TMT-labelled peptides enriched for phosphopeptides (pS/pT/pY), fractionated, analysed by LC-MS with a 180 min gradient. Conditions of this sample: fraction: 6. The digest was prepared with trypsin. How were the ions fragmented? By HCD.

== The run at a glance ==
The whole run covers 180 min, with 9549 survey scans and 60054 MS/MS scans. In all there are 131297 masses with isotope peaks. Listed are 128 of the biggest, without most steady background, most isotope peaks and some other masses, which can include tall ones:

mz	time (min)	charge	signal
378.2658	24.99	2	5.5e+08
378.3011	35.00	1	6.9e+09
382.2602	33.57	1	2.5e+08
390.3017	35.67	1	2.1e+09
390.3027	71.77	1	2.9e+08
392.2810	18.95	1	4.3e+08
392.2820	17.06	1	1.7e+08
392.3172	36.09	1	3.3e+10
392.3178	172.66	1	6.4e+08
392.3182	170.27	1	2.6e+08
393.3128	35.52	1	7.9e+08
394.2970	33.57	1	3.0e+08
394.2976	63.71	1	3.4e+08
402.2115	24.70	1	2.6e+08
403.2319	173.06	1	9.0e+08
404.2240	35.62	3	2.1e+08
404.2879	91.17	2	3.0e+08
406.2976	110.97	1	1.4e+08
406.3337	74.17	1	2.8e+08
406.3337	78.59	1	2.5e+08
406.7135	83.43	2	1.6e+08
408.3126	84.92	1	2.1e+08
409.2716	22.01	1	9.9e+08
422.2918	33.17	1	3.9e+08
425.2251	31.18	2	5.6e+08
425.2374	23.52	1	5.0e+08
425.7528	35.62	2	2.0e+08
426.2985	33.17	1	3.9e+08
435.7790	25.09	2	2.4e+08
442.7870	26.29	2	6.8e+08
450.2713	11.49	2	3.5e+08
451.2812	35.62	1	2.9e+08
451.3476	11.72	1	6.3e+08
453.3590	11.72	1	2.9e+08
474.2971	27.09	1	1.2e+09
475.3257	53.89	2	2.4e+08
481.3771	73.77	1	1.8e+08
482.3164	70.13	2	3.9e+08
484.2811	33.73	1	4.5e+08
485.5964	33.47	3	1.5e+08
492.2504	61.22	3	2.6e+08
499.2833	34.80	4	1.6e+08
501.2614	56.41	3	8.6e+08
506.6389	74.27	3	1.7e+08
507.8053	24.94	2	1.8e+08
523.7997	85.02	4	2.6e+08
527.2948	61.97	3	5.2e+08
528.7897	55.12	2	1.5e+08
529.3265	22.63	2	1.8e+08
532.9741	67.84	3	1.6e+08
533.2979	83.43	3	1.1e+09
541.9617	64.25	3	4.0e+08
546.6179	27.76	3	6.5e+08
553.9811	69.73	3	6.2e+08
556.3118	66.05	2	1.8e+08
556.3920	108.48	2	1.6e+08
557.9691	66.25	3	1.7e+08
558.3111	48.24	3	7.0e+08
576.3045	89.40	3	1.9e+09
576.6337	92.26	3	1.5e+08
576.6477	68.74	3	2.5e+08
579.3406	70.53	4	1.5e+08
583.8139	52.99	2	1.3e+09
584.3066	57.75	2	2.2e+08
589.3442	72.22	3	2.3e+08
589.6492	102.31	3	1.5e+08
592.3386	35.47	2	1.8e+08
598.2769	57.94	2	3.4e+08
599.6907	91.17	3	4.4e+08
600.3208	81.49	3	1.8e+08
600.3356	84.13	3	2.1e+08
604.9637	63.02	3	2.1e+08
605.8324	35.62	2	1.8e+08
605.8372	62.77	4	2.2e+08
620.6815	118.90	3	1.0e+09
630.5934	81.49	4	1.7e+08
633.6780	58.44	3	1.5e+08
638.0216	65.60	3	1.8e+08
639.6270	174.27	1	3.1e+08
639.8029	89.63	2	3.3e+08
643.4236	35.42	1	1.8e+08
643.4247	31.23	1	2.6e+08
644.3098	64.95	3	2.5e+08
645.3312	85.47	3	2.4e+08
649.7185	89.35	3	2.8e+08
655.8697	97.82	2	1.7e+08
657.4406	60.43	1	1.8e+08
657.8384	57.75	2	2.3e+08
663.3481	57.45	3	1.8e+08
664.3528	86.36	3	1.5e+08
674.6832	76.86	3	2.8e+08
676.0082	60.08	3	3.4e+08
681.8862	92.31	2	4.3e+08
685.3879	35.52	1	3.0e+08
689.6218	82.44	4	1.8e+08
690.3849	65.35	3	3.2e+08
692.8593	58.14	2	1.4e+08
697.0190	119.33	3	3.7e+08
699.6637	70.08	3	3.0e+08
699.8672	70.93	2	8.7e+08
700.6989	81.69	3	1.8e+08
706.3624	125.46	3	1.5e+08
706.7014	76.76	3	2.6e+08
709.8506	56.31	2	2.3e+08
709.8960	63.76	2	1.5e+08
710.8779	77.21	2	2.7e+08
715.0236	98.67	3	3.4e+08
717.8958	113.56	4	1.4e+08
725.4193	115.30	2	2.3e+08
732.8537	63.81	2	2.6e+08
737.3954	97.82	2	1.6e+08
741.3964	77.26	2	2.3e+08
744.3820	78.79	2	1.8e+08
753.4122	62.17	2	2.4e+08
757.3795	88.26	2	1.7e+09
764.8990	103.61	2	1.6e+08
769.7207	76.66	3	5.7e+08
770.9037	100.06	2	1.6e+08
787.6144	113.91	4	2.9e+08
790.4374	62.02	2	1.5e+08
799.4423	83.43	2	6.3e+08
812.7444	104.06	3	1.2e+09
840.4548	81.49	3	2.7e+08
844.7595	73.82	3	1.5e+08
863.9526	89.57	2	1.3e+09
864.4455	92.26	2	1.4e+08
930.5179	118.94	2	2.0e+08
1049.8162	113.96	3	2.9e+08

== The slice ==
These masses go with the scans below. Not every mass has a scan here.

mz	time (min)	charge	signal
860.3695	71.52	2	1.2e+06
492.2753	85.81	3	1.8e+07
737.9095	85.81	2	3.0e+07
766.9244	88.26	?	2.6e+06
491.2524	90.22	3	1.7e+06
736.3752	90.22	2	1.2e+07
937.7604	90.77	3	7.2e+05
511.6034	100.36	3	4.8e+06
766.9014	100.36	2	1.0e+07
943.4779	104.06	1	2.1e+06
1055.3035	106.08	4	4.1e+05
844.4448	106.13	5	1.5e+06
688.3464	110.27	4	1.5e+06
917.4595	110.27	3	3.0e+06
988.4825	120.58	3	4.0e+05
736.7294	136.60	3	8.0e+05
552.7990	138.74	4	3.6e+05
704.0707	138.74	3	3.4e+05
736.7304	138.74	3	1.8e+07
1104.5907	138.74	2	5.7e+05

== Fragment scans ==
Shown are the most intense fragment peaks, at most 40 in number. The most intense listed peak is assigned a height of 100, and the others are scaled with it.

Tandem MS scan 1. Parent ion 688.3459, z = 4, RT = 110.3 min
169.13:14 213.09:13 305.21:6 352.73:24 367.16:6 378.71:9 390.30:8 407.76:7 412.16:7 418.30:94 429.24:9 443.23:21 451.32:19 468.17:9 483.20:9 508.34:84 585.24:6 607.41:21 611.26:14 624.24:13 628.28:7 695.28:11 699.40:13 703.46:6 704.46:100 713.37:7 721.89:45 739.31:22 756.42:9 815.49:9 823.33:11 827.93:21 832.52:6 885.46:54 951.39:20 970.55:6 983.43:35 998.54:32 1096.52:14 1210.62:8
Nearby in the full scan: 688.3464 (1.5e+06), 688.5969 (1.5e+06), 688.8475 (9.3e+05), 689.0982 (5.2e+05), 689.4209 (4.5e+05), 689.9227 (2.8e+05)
Candidates, best first: {"(tmtpro)-LPS(ph)DGELPDPGPC(cam)AQQPVGK(tmtpro)": 0.98}
Fragment assignments:
451.32 → y1+
508.34 → y2+
607.41 → y3+
704.46 → y4+
352.73 → y4++
832.52 → y5+
721.89 → y11++
827.93 → y13++
418.30 → b1+
983.43 → b6+
1096.52 → b7+
815.49 → y5-NH3+
713.37 → y11-NH3++
699.40 → b4-H3PO4+
756.42 → b5-H3PO4+
885.46 → b6-H3PO4+
998.54 → b7-H3PO4+
1210.62 → b9-H3PO4+
390.30 → a1+
213.09 → int(PD)
367.16 → int(PDPG)
412.16 → int(PGPC(cam))
483.20 → int(PGPC(cam)A)
585.24 → int(PC(cam)AQQ)
611.26 → int(PGPC(cam)AQ)
624.24 → int(PDPGPC(cam))
305.21 → intact tag

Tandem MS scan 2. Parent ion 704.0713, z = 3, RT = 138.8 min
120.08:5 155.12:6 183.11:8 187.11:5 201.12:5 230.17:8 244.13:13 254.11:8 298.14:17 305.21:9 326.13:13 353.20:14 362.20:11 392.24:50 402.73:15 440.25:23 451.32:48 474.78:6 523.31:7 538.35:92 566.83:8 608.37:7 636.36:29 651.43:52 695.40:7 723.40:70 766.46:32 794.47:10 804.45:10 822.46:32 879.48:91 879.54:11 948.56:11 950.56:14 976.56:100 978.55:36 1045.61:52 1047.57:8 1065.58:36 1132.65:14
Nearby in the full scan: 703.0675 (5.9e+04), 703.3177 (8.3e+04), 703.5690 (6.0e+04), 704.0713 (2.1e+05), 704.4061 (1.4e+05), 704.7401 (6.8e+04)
Candidates, best first: none found

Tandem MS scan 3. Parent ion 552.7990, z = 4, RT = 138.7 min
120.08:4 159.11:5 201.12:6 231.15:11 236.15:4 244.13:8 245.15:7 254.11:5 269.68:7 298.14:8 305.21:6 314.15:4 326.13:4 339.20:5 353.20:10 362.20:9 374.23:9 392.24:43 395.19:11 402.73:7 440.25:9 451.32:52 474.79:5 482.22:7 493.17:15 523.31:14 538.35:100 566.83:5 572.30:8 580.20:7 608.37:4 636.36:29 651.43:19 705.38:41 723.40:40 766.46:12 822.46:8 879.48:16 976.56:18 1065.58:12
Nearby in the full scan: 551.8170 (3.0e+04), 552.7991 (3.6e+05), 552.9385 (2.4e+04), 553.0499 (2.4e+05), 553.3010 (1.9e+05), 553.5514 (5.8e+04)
Candidates, best first: {"(tmtpro)-SPFSVGVSPS(ph)LDLSK(tmtpro)": 0.99}
Fragment assignments:
451.32 → y1+
538.35 → y2+
269.68 → y2++
651.43 → y3+
766.46 → y4+
572.30 → y7++
392.24 → b1+
636.36 → b3+
723.40 → b4+
822.46 → b5+
879.48 → b6+
1065.58 → b8+
474.79 → y6-H3PO4++
523.31 → y7-H3PO4++
566.83 → y8-H3PO4++
705.38 → b4-H2O+
608.37 → a3+
201.12 → int(LS)
244.13 → int(SVG)
493.17 → int(PS(ph)LD)
120.08 → Imm-F
305.21 → intact tag

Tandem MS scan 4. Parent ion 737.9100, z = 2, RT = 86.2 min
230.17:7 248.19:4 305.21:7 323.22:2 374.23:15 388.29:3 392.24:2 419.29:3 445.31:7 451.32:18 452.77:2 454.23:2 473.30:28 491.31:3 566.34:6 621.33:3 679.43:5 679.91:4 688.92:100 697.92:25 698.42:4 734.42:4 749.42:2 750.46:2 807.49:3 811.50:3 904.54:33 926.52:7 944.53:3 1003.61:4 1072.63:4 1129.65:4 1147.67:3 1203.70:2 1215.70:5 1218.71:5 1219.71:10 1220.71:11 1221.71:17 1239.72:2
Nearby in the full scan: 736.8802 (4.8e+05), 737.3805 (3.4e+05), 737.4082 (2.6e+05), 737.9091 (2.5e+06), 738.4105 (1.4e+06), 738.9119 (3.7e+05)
Candidates, best first: {"(tmtpro)-S(ph)VPGALDK(tmtpro)": 0.99}
Fragment assignments:
451.32 → y1+
566.34 → y2+
679.43 → y3+
750.46 → y4+
807.49 → y5+
904.54 → y6+
452.77 → y6++
1003.61 → y7+
473.30 → b2-H3PO4+
698.42 → b5-H3PO4+
811.50 → b6-H3PO4+
926.52 → b7-H3PO4+
688.92 → prec-H3PO4++
454.23 → int(PGALD)
305.21 → intact tag

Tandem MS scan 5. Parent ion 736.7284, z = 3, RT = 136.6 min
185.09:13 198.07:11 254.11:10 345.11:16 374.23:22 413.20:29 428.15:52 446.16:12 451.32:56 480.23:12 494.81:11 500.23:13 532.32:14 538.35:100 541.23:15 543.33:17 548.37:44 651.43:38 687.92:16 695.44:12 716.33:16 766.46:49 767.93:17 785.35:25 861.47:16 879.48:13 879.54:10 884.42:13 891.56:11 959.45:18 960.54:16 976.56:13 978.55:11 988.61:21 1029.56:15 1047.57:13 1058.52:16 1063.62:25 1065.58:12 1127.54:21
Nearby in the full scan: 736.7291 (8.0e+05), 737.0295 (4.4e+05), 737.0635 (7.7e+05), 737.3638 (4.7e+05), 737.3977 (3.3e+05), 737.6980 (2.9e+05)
Same neutral mass as scan 3, in a different charge state, but 2 min earlier. A modification may sit on another residue here, which would move the fragments between the two sites. Recurring here: scan 3's y1+, y2+, y3+ and y4+.
Candidates, best first: {"(tmtpro)-S(ph)PFSVGVSPSLDLSK(tmtpro)": 0.99}
Fragment assignments:
451.32 → y1+
538.35 → y2+
651.43 → y3+
766.46 → y4+
879.54 → y5+
1063.62 → y7+
532.32 → y7++
716.33 → b3+
959.45 → b6+
1058.52 → b7+
785.35 → b4-H2O+
884.42 → b5-H2O+
861.47 → b6-H3PO4+
960.54 → b7-H3PO4+
1047.57 → b8-H3PO4+
1127.54 → b8-H2O+
185.09 → int(SP)
413.20 → int(PSLD)

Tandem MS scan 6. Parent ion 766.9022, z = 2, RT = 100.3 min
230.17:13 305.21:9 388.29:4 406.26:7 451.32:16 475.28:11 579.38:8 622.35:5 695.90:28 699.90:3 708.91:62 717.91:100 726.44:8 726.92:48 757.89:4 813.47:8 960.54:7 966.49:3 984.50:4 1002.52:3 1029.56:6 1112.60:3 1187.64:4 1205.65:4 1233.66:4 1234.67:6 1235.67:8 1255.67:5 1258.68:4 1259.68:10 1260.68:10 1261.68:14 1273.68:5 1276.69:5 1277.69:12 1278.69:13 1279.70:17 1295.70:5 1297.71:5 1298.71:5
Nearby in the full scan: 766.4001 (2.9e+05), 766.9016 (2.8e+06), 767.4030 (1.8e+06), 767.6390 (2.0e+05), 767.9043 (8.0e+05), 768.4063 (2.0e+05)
Candidates, best first: {"(tmtpro)-TS(ph)FSFQK(tmtpro)": 0.99}
Fragment assignments:
451.32 → y1+
579.38 → y2+
726.44 → y3+
813.47 → y4+
960.54 → y5+
406.26 → b1+
1029.56 → y6-H3PO4+
475.28 → b2-H3PO4+
622.35 → b3-H3PO4+
984.50 → b6-H3PO4+
717.91 → prec-H3PO4++
757.89 → prec-H2O++
305.21 → intact tag

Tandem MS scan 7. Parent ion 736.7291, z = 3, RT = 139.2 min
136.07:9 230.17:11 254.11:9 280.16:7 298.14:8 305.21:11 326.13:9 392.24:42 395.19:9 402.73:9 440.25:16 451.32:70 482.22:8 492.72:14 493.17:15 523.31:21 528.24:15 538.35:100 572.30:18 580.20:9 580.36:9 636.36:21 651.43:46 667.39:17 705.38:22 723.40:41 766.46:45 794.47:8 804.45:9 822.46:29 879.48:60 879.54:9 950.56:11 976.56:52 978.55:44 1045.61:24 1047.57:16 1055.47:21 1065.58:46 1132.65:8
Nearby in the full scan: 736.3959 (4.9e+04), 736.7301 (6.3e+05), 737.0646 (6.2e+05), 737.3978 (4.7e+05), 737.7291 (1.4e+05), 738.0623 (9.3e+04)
The same neutral mass as scan 3, at another charge and at about the same time. The peaks in common include that scan's b5+, b6+, b8+, y1+, y2+, y3+, y4+ and y7++.
Candidates, best first: {"(tmtpro)-SPFSVGVSPS(ph)LDLSK(tmtpro)": 0.99}
Fragment assignments:
451.32 → y1+
538.35 → y2+
651.43 → y3+
766.46 → y4+
879.54 → y5+
572.30 → y7++
392.24 → b1+
636.36 → b3+
723.40 → b4+
822.46 → b5+
879.48 → b6+
978.55 → b7+
1065.58 → b8+
1045.61 → y7-H3PO4+
523.31 → y7-H3PO4++
1132.65 → y8-H3PO4+
705.38 → b4-H2O+
804.45 → b5-H2O+
1047.57 → b8-H2O+
794.47 → a5+
950.56 → a7+
493.17 → int(PS(ph)LD)
305.21 → intact tag

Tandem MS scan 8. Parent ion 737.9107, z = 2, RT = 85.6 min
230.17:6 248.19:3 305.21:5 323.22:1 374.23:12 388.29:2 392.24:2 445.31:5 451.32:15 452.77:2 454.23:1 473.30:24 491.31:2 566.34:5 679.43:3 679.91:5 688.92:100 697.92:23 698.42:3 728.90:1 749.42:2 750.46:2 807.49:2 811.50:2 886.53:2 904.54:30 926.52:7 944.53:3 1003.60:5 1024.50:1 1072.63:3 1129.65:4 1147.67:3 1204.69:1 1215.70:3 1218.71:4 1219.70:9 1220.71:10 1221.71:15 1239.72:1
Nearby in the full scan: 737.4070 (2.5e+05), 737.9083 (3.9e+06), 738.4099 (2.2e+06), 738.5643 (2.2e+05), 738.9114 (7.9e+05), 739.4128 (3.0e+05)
The same precursor as scan 4. The peaks in common include that scan's y1+, y2+, y3+, y4+, y5+, y6+, y6++ and y7+.
Candidates, best first: {"(tmtpro)-S(ph)VPGALDK(tmtpro)": 0.99}
Fragment assignments:
451.32 → y1+
566.34 → y2+
679.43 → y3+
750.46 → y4+
807.49 → y5+
904.54 → y6+
452.77 → y6++
1003.60 → y7+
1024.50 → b7+
886.53 → y6-H2O+
473.30 → b2-H3PO4+
698.42 → b5-H3PO4+
811.50 → b6-H3PO4+
926.52 → b7-H3PO4+
688.92 → prec-H3PO4++
728.90 → prec-H2O++
454.23 → int(PGALD)
305.21 → intact tag

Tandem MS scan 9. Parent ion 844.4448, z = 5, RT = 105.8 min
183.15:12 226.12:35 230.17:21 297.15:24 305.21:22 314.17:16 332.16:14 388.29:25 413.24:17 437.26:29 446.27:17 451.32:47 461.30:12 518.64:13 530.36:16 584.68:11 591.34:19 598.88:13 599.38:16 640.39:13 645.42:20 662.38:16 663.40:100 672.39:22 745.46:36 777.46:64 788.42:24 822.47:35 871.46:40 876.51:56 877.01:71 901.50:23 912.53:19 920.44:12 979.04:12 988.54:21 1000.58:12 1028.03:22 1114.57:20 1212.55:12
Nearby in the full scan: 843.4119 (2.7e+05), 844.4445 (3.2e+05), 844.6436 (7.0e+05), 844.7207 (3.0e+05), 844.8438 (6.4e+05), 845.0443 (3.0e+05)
Candidates, best first: {"(tmtpro)-TGQAGS(ph)LSGS(ph)PK(tmtpro)PFSPQAPTPIM(ox)TK(tmtpro)PDK(tmtpro)": 0.75, "(tmtpro)-TGQAGSLS(ph)GS(ph)PK(tmtpro)PFSPQAPTPIM(ox)TK(tmtpro)PDK(tmtpro)": 0.05, "(tmtpro)-TGQAGS(ph)LS(ph)GSPK(tmtpro)PFSPQAPTPIM(ox)TK(tmtpro)PDK(tmtpro)": 0.05}
Localization is not certain.
Fragment assignments (top candidate):
451.32 → y1+
663.40 → y3+
598.88 → y5++
672.39 → y6++
777.46 → y8++
518.64 → y8+++
876.51 → y10++
584.68 → y10+++
591.34 → b3+
662.38 → b4+
920.44 → b12++
640.39 → y6-CH4SO++
745.46 → y8-CH4SO++
788.42 → b6-H3PO4+
901.50 → b7-H3PO4+
988.54 → b8-H3PO4+
1212.55 → b10-H3PO4+
871.46 → b12-H3PO4++
226.12 → int(PQ)
297.15 → int(PQA)
332.16 → int(PFS)
530.36 → int(PK(tmtpro))
305.21 → intact tag
599.38 → y5++ iso1
877.01 → y10++ iso1

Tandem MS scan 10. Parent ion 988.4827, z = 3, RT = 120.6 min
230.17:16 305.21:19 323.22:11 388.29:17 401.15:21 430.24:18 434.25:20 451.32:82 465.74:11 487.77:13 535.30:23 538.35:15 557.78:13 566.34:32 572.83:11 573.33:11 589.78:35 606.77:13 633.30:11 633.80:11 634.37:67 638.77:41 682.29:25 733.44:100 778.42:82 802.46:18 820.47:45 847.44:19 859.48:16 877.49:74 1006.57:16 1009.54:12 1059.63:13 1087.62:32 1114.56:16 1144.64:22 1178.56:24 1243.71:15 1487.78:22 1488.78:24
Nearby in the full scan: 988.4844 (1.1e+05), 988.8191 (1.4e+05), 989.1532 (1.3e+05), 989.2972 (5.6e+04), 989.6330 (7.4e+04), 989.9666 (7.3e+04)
Candidates, best first: {"(tmtpro)-ETVVSGPLGVEDISPSM(ox)S(ph)PDDK(tmtpro)": 0.95}
Fragment assignments:
451.32 → y1+
566.34 → y2+
778.42 → y4+
638.77 → y8++
682.29 → y9++
434.25 → b1+
535.30 → b2+
634.37 → b3+
733.44 → b4+
820.47 → b5+
877.49 → b6+
1087.62 → b8+
1144.64 → b9+
1243.71 → b10+
1487.78 → b12+
847.44 → y5-H3PO4+
1178.56 → y8-H3PO4+
589.78 → y8-H3PO4++
606.77 → y8-CH4SO++
633.30 → y9-H3PO4++
802.46 → b5-H2O+
859.48 → b6-H2O+
1059.63 → a8+
305.21 → intact tag
633.80 → y9-H3PO4++ iso1
1488.78 → b12+ iso1

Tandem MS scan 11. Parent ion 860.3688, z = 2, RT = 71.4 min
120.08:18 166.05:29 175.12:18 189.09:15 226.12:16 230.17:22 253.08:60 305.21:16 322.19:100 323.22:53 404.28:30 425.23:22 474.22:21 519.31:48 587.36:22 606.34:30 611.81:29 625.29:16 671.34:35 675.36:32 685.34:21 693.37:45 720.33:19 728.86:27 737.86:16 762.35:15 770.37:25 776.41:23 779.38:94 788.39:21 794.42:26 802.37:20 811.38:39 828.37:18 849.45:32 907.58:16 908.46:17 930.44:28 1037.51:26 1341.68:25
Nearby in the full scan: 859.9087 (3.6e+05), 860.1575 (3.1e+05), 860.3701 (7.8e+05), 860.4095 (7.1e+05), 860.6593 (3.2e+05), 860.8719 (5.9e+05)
Candidates, best first: {"(tmtpro)-RGS(ph)FDATGSGFSM(ox)": 0.80, "something else": 0.20}
Fragment assignments:
166.05 → y1+
253.08 → y2+
685.34 → b3+
189.09 → y2-CH4SO+
587.36 → b3-H3PO4+
849.45 → b5-H3PO4+
611.81 → b10-H3PO4++
728.86 → b12-H3PO4++
811.38 → prec-H3PO4++
828.37 → prec-CH4SO++
120.08 → Imm-F
305.21 → intact tag

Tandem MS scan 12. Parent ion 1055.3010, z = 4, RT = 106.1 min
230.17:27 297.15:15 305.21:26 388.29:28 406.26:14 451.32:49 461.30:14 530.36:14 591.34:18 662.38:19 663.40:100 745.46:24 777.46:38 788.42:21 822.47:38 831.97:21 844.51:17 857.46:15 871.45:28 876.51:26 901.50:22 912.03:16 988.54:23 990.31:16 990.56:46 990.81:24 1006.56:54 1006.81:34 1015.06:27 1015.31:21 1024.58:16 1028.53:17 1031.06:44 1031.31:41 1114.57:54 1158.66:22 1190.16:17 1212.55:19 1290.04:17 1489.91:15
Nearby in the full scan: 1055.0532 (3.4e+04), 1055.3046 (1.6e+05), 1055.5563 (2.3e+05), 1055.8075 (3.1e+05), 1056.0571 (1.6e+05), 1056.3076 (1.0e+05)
Candidates, best first: {"(tmtpro)-TGQAGS(ph)LSGS(ph)PK(tmtpro)PFSPQAPTPIM(ox)TK(tmtpro)PDK(tmtpro)": 0.85, "(tmtpro)-TGQAGSLS(ph)GS(ph)PK(tmtpro)PFSPQAPTPIM(ox)TK(tmtpro)PDK(tmtpro)": 0.05, "(tmtpro)-TGQAGS(ph)LS(ph)GSPK(tmtpro)PFSPQAPTPIM(ox)TK(tmtpro)PDK(tmtpro)": 0.05}
Localization is not certain.
Fragment assignments (top candidate):
451.32 → y1+
663.40 → y3+
777.46 → y8++
876.51 → y10++
912.03 → y11++
1024.58 → y13++
1190.16 → y16++
406.26 → b1+
591.34 → b3+
662.38 → b4+
1489.91 → y8-CH4SO+
745.46 → y8-CH4SO++
844.51 → y10-CH4SO++
788.42 → b6-H3PO4+
901.50 → b7-H3PO4+
988.54 → b8-H3PO4+
1212.55 → b10-H3PO4+
871.45 → b12-H3PO4++
297.15 → int(PQA)
305.21 → intact tag

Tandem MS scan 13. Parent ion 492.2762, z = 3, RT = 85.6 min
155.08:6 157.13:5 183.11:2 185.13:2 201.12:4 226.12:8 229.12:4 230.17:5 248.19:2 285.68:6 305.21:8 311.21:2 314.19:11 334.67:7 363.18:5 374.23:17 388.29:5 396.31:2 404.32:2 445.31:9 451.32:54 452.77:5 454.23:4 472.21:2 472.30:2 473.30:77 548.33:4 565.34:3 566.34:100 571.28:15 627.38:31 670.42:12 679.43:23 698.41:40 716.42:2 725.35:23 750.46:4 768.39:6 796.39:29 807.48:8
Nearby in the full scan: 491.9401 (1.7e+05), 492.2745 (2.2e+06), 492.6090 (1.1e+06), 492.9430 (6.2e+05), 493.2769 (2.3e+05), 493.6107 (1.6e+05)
The same neutral mass as scan 8, at another charge and at about the same time. Shared peaks include that scan's y1+, y2+, y3+, y4+, y5+ and y6++.
Candidates, best first: {"(tmtpro)-S(ph)VPGALDK(tmtpro)": 0.99}
Fragment assignments:
451.32 → y1+
566.34 → y2+
679.43 → y3+
750.46 → y4+
807.48 → y5+
452.77 → y6++
472.21 → b1+
571.28 → b2+
725.35 → b4+
796.39 → b5+
548.33 → y2-H2O+
473.30 → b2-H3PO4+
627.38 → b4-H3PO4+
698.41 → b5-H3PO4+
768.39 → a5+
155.08 → int(PG)
157.13 → int(AL-CO)
185.13 → int(AL)
201.12 → int(LD-CO)
226.12 → int(PGA)
229.12 → int(LD)
454.23 → int(PGALD)
305.21 → intact tag

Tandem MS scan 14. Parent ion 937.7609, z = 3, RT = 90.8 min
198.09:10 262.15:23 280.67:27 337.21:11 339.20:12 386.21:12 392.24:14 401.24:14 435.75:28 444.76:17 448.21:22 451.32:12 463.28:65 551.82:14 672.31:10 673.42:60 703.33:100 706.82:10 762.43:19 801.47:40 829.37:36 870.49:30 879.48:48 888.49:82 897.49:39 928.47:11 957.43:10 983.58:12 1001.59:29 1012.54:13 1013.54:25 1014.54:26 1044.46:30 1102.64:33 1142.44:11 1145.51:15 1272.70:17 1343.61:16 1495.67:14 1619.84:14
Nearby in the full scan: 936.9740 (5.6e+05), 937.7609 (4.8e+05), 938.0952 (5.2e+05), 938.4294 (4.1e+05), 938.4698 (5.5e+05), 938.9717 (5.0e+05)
Candidates, best first: {"(tmtpro)-SAPLQSLTTS(ph)PTTSQGS(ph)PGTGESR": 0.90, "(tmtpro)-SAPLQSLTT(ph)SPTTSQGS(ph)PGTGESR": 0.05}
Localization is not certain.
Fragment assignments (top candidate):
262.15 → y2+
448.21 → y4+
703.33 → y7+
1142.44 → y11+
392.24 → b1+
463.28 → b2+
673.42 → b4+
801.47 → b5+
1001.59 → b7+
1102.64 → b8+
829.37 → y9-H3PO4+
957.43 → y10-H3PO4+
1044.46 → y11-H3PO4+
1145.51 → y12-H3PO4+
1343.61 → y14-H3PO4+
672.31 → y14-H3PO4++
870.49 → b6-H2O+
983.58 → b7-H2O+
1272.70 → b10-H3PO4+
339.20 → int(PLQ)

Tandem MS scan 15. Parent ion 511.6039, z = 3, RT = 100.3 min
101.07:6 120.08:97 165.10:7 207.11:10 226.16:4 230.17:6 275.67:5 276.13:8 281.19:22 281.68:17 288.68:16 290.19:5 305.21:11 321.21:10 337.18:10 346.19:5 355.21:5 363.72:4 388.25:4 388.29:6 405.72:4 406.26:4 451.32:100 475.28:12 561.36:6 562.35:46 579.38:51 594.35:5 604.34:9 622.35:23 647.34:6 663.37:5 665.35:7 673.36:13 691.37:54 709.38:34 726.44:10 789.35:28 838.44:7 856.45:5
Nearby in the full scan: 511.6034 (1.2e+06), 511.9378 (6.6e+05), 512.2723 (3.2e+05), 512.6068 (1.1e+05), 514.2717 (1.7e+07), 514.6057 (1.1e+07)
Same neutral mass as scan 6, in a different charge state and at about the same time. Shared peaks include that scan's b1+, y1+, y2+ and y3+.
Candidates, best first: {"(tmtpro)-TS(ph)FSFQK(tmtpro)": 0.95}
Fragment assignments:
451.32 → y1+
226.16 → y1++
579.38 → y2+
290.19 → y2++
726.44 → y3+
363.72 → y3++
406.26 → b1+
561.36 → y2-H2O+
562.35 → y2-NH3+
281.68 → y2-NH3++
355.21 → y3-NH3++
475.28 → b2-H3PO4+
622.35 → b3-H3PO4+
709.38 → b4-H3PO4+
789.35 → b4-H2O+
856.45 → b5-H3PO4+
276.13 → int(FQ)
101.07 → Imm-Q
120.08 → Imm-F
305.21 → intact tag

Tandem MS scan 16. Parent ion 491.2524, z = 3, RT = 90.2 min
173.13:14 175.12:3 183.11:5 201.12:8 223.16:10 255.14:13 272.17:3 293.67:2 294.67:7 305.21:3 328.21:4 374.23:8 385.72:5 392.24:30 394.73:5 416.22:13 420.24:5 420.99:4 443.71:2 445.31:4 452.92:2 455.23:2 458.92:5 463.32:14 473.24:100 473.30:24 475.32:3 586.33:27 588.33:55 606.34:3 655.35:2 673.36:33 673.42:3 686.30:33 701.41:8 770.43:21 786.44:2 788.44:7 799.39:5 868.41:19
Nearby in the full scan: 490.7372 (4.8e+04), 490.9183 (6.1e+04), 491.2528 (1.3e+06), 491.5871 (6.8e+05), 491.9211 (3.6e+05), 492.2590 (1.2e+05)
Candidates, best first: {"(tmtpro)-S(ph)VDISLGGSPR": 0.95}
Fragment assignments:
175.12 → y1+
272.17 → y2+
416.22 → y4+
473.24 → y5+
586.33 → y6+
293.67 → y6++
673.36 → y7+
786.44 → y8+
686.30 → b3+
799.39 → b4+
255.14 → y2-NH3+
455.23 → y5-H2O+
655.35 → y7-H2O+
473.30 → b2-H3PO4+
588.33 → b3-H3PO4+
701.41 → b4-H3PO4+
788.44 → b5-H3PO4+
868.41 → b5-H2O+
173.13 → int(IS-CO)
183.11 → int(IS-H2O)
201.12 → int(IS)
305.21 → intact tag

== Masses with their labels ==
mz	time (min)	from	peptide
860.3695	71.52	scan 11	(tmtpro)-RGS(ph)FDATGSGFSM(ox) (uncertain)
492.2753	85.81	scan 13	(tmtpro)-S(ph)VPGALDK(tmtpro)
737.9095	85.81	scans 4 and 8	(tmtpro)-S(ph)VPGALDK(tmtpro)
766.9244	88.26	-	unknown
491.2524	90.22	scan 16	(tmtpro)-S(ph)VDISLGGSPR
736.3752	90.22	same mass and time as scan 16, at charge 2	(tmtpro)-S(ph)VDISLGGSPR
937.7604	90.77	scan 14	(tmtpro)-SAPLQSLTTS(ph)PTTSQGS(ph)PGTGESR (site uncertain)
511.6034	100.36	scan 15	(tmtpro)-TS(ph)FSFQK(tmtpro)
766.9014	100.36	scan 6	(tmtpro)-TS(ph)FSFQK(tmtpro)
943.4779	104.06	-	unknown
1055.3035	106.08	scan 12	(tmtpro)-TGQAGS(ph)LSGS(ph)PK(tmtpro)PFSPQAPTPIM(ox)TK(tmtpro)PDK(tmtpro) (site uncertain)
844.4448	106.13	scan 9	(tmtpro)-TGQAGS(ph)LSGS(ph)PK(tmtpro)PFSPQAPTPIM(ox)TK(tmtpro)PDK(tmtpro) (site uncertain)
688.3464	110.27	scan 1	(tmtpro)-LPS(ph)DGELPDPGPC(cam)AQQPVGK(tmtpro)
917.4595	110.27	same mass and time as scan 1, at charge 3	(tmtpro)-LPS(ph)DGELPDPGPC(cam)AQQPVGK(tmtpro)
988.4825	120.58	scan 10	(tmtpro)-ETVVSGPLGVEDISPSM(ox)S(ph)PDDK(tmtpro)
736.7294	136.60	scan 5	(tmtpro)-S(ph)PFSVGVSPSLDLSK(tmtpro)
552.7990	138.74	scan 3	(tmtpro)-SPFSVGVSPS(ph)LDLSK(tmtpro)
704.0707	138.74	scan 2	unknown
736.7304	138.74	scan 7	(tmtpro)-SPFSVGVSPS(ph)LDLSK(tmtpro)
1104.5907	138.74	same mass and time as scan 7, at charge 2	(tmtpro)-SPFSVGVSPS(ph)LDLSK(tmtpro)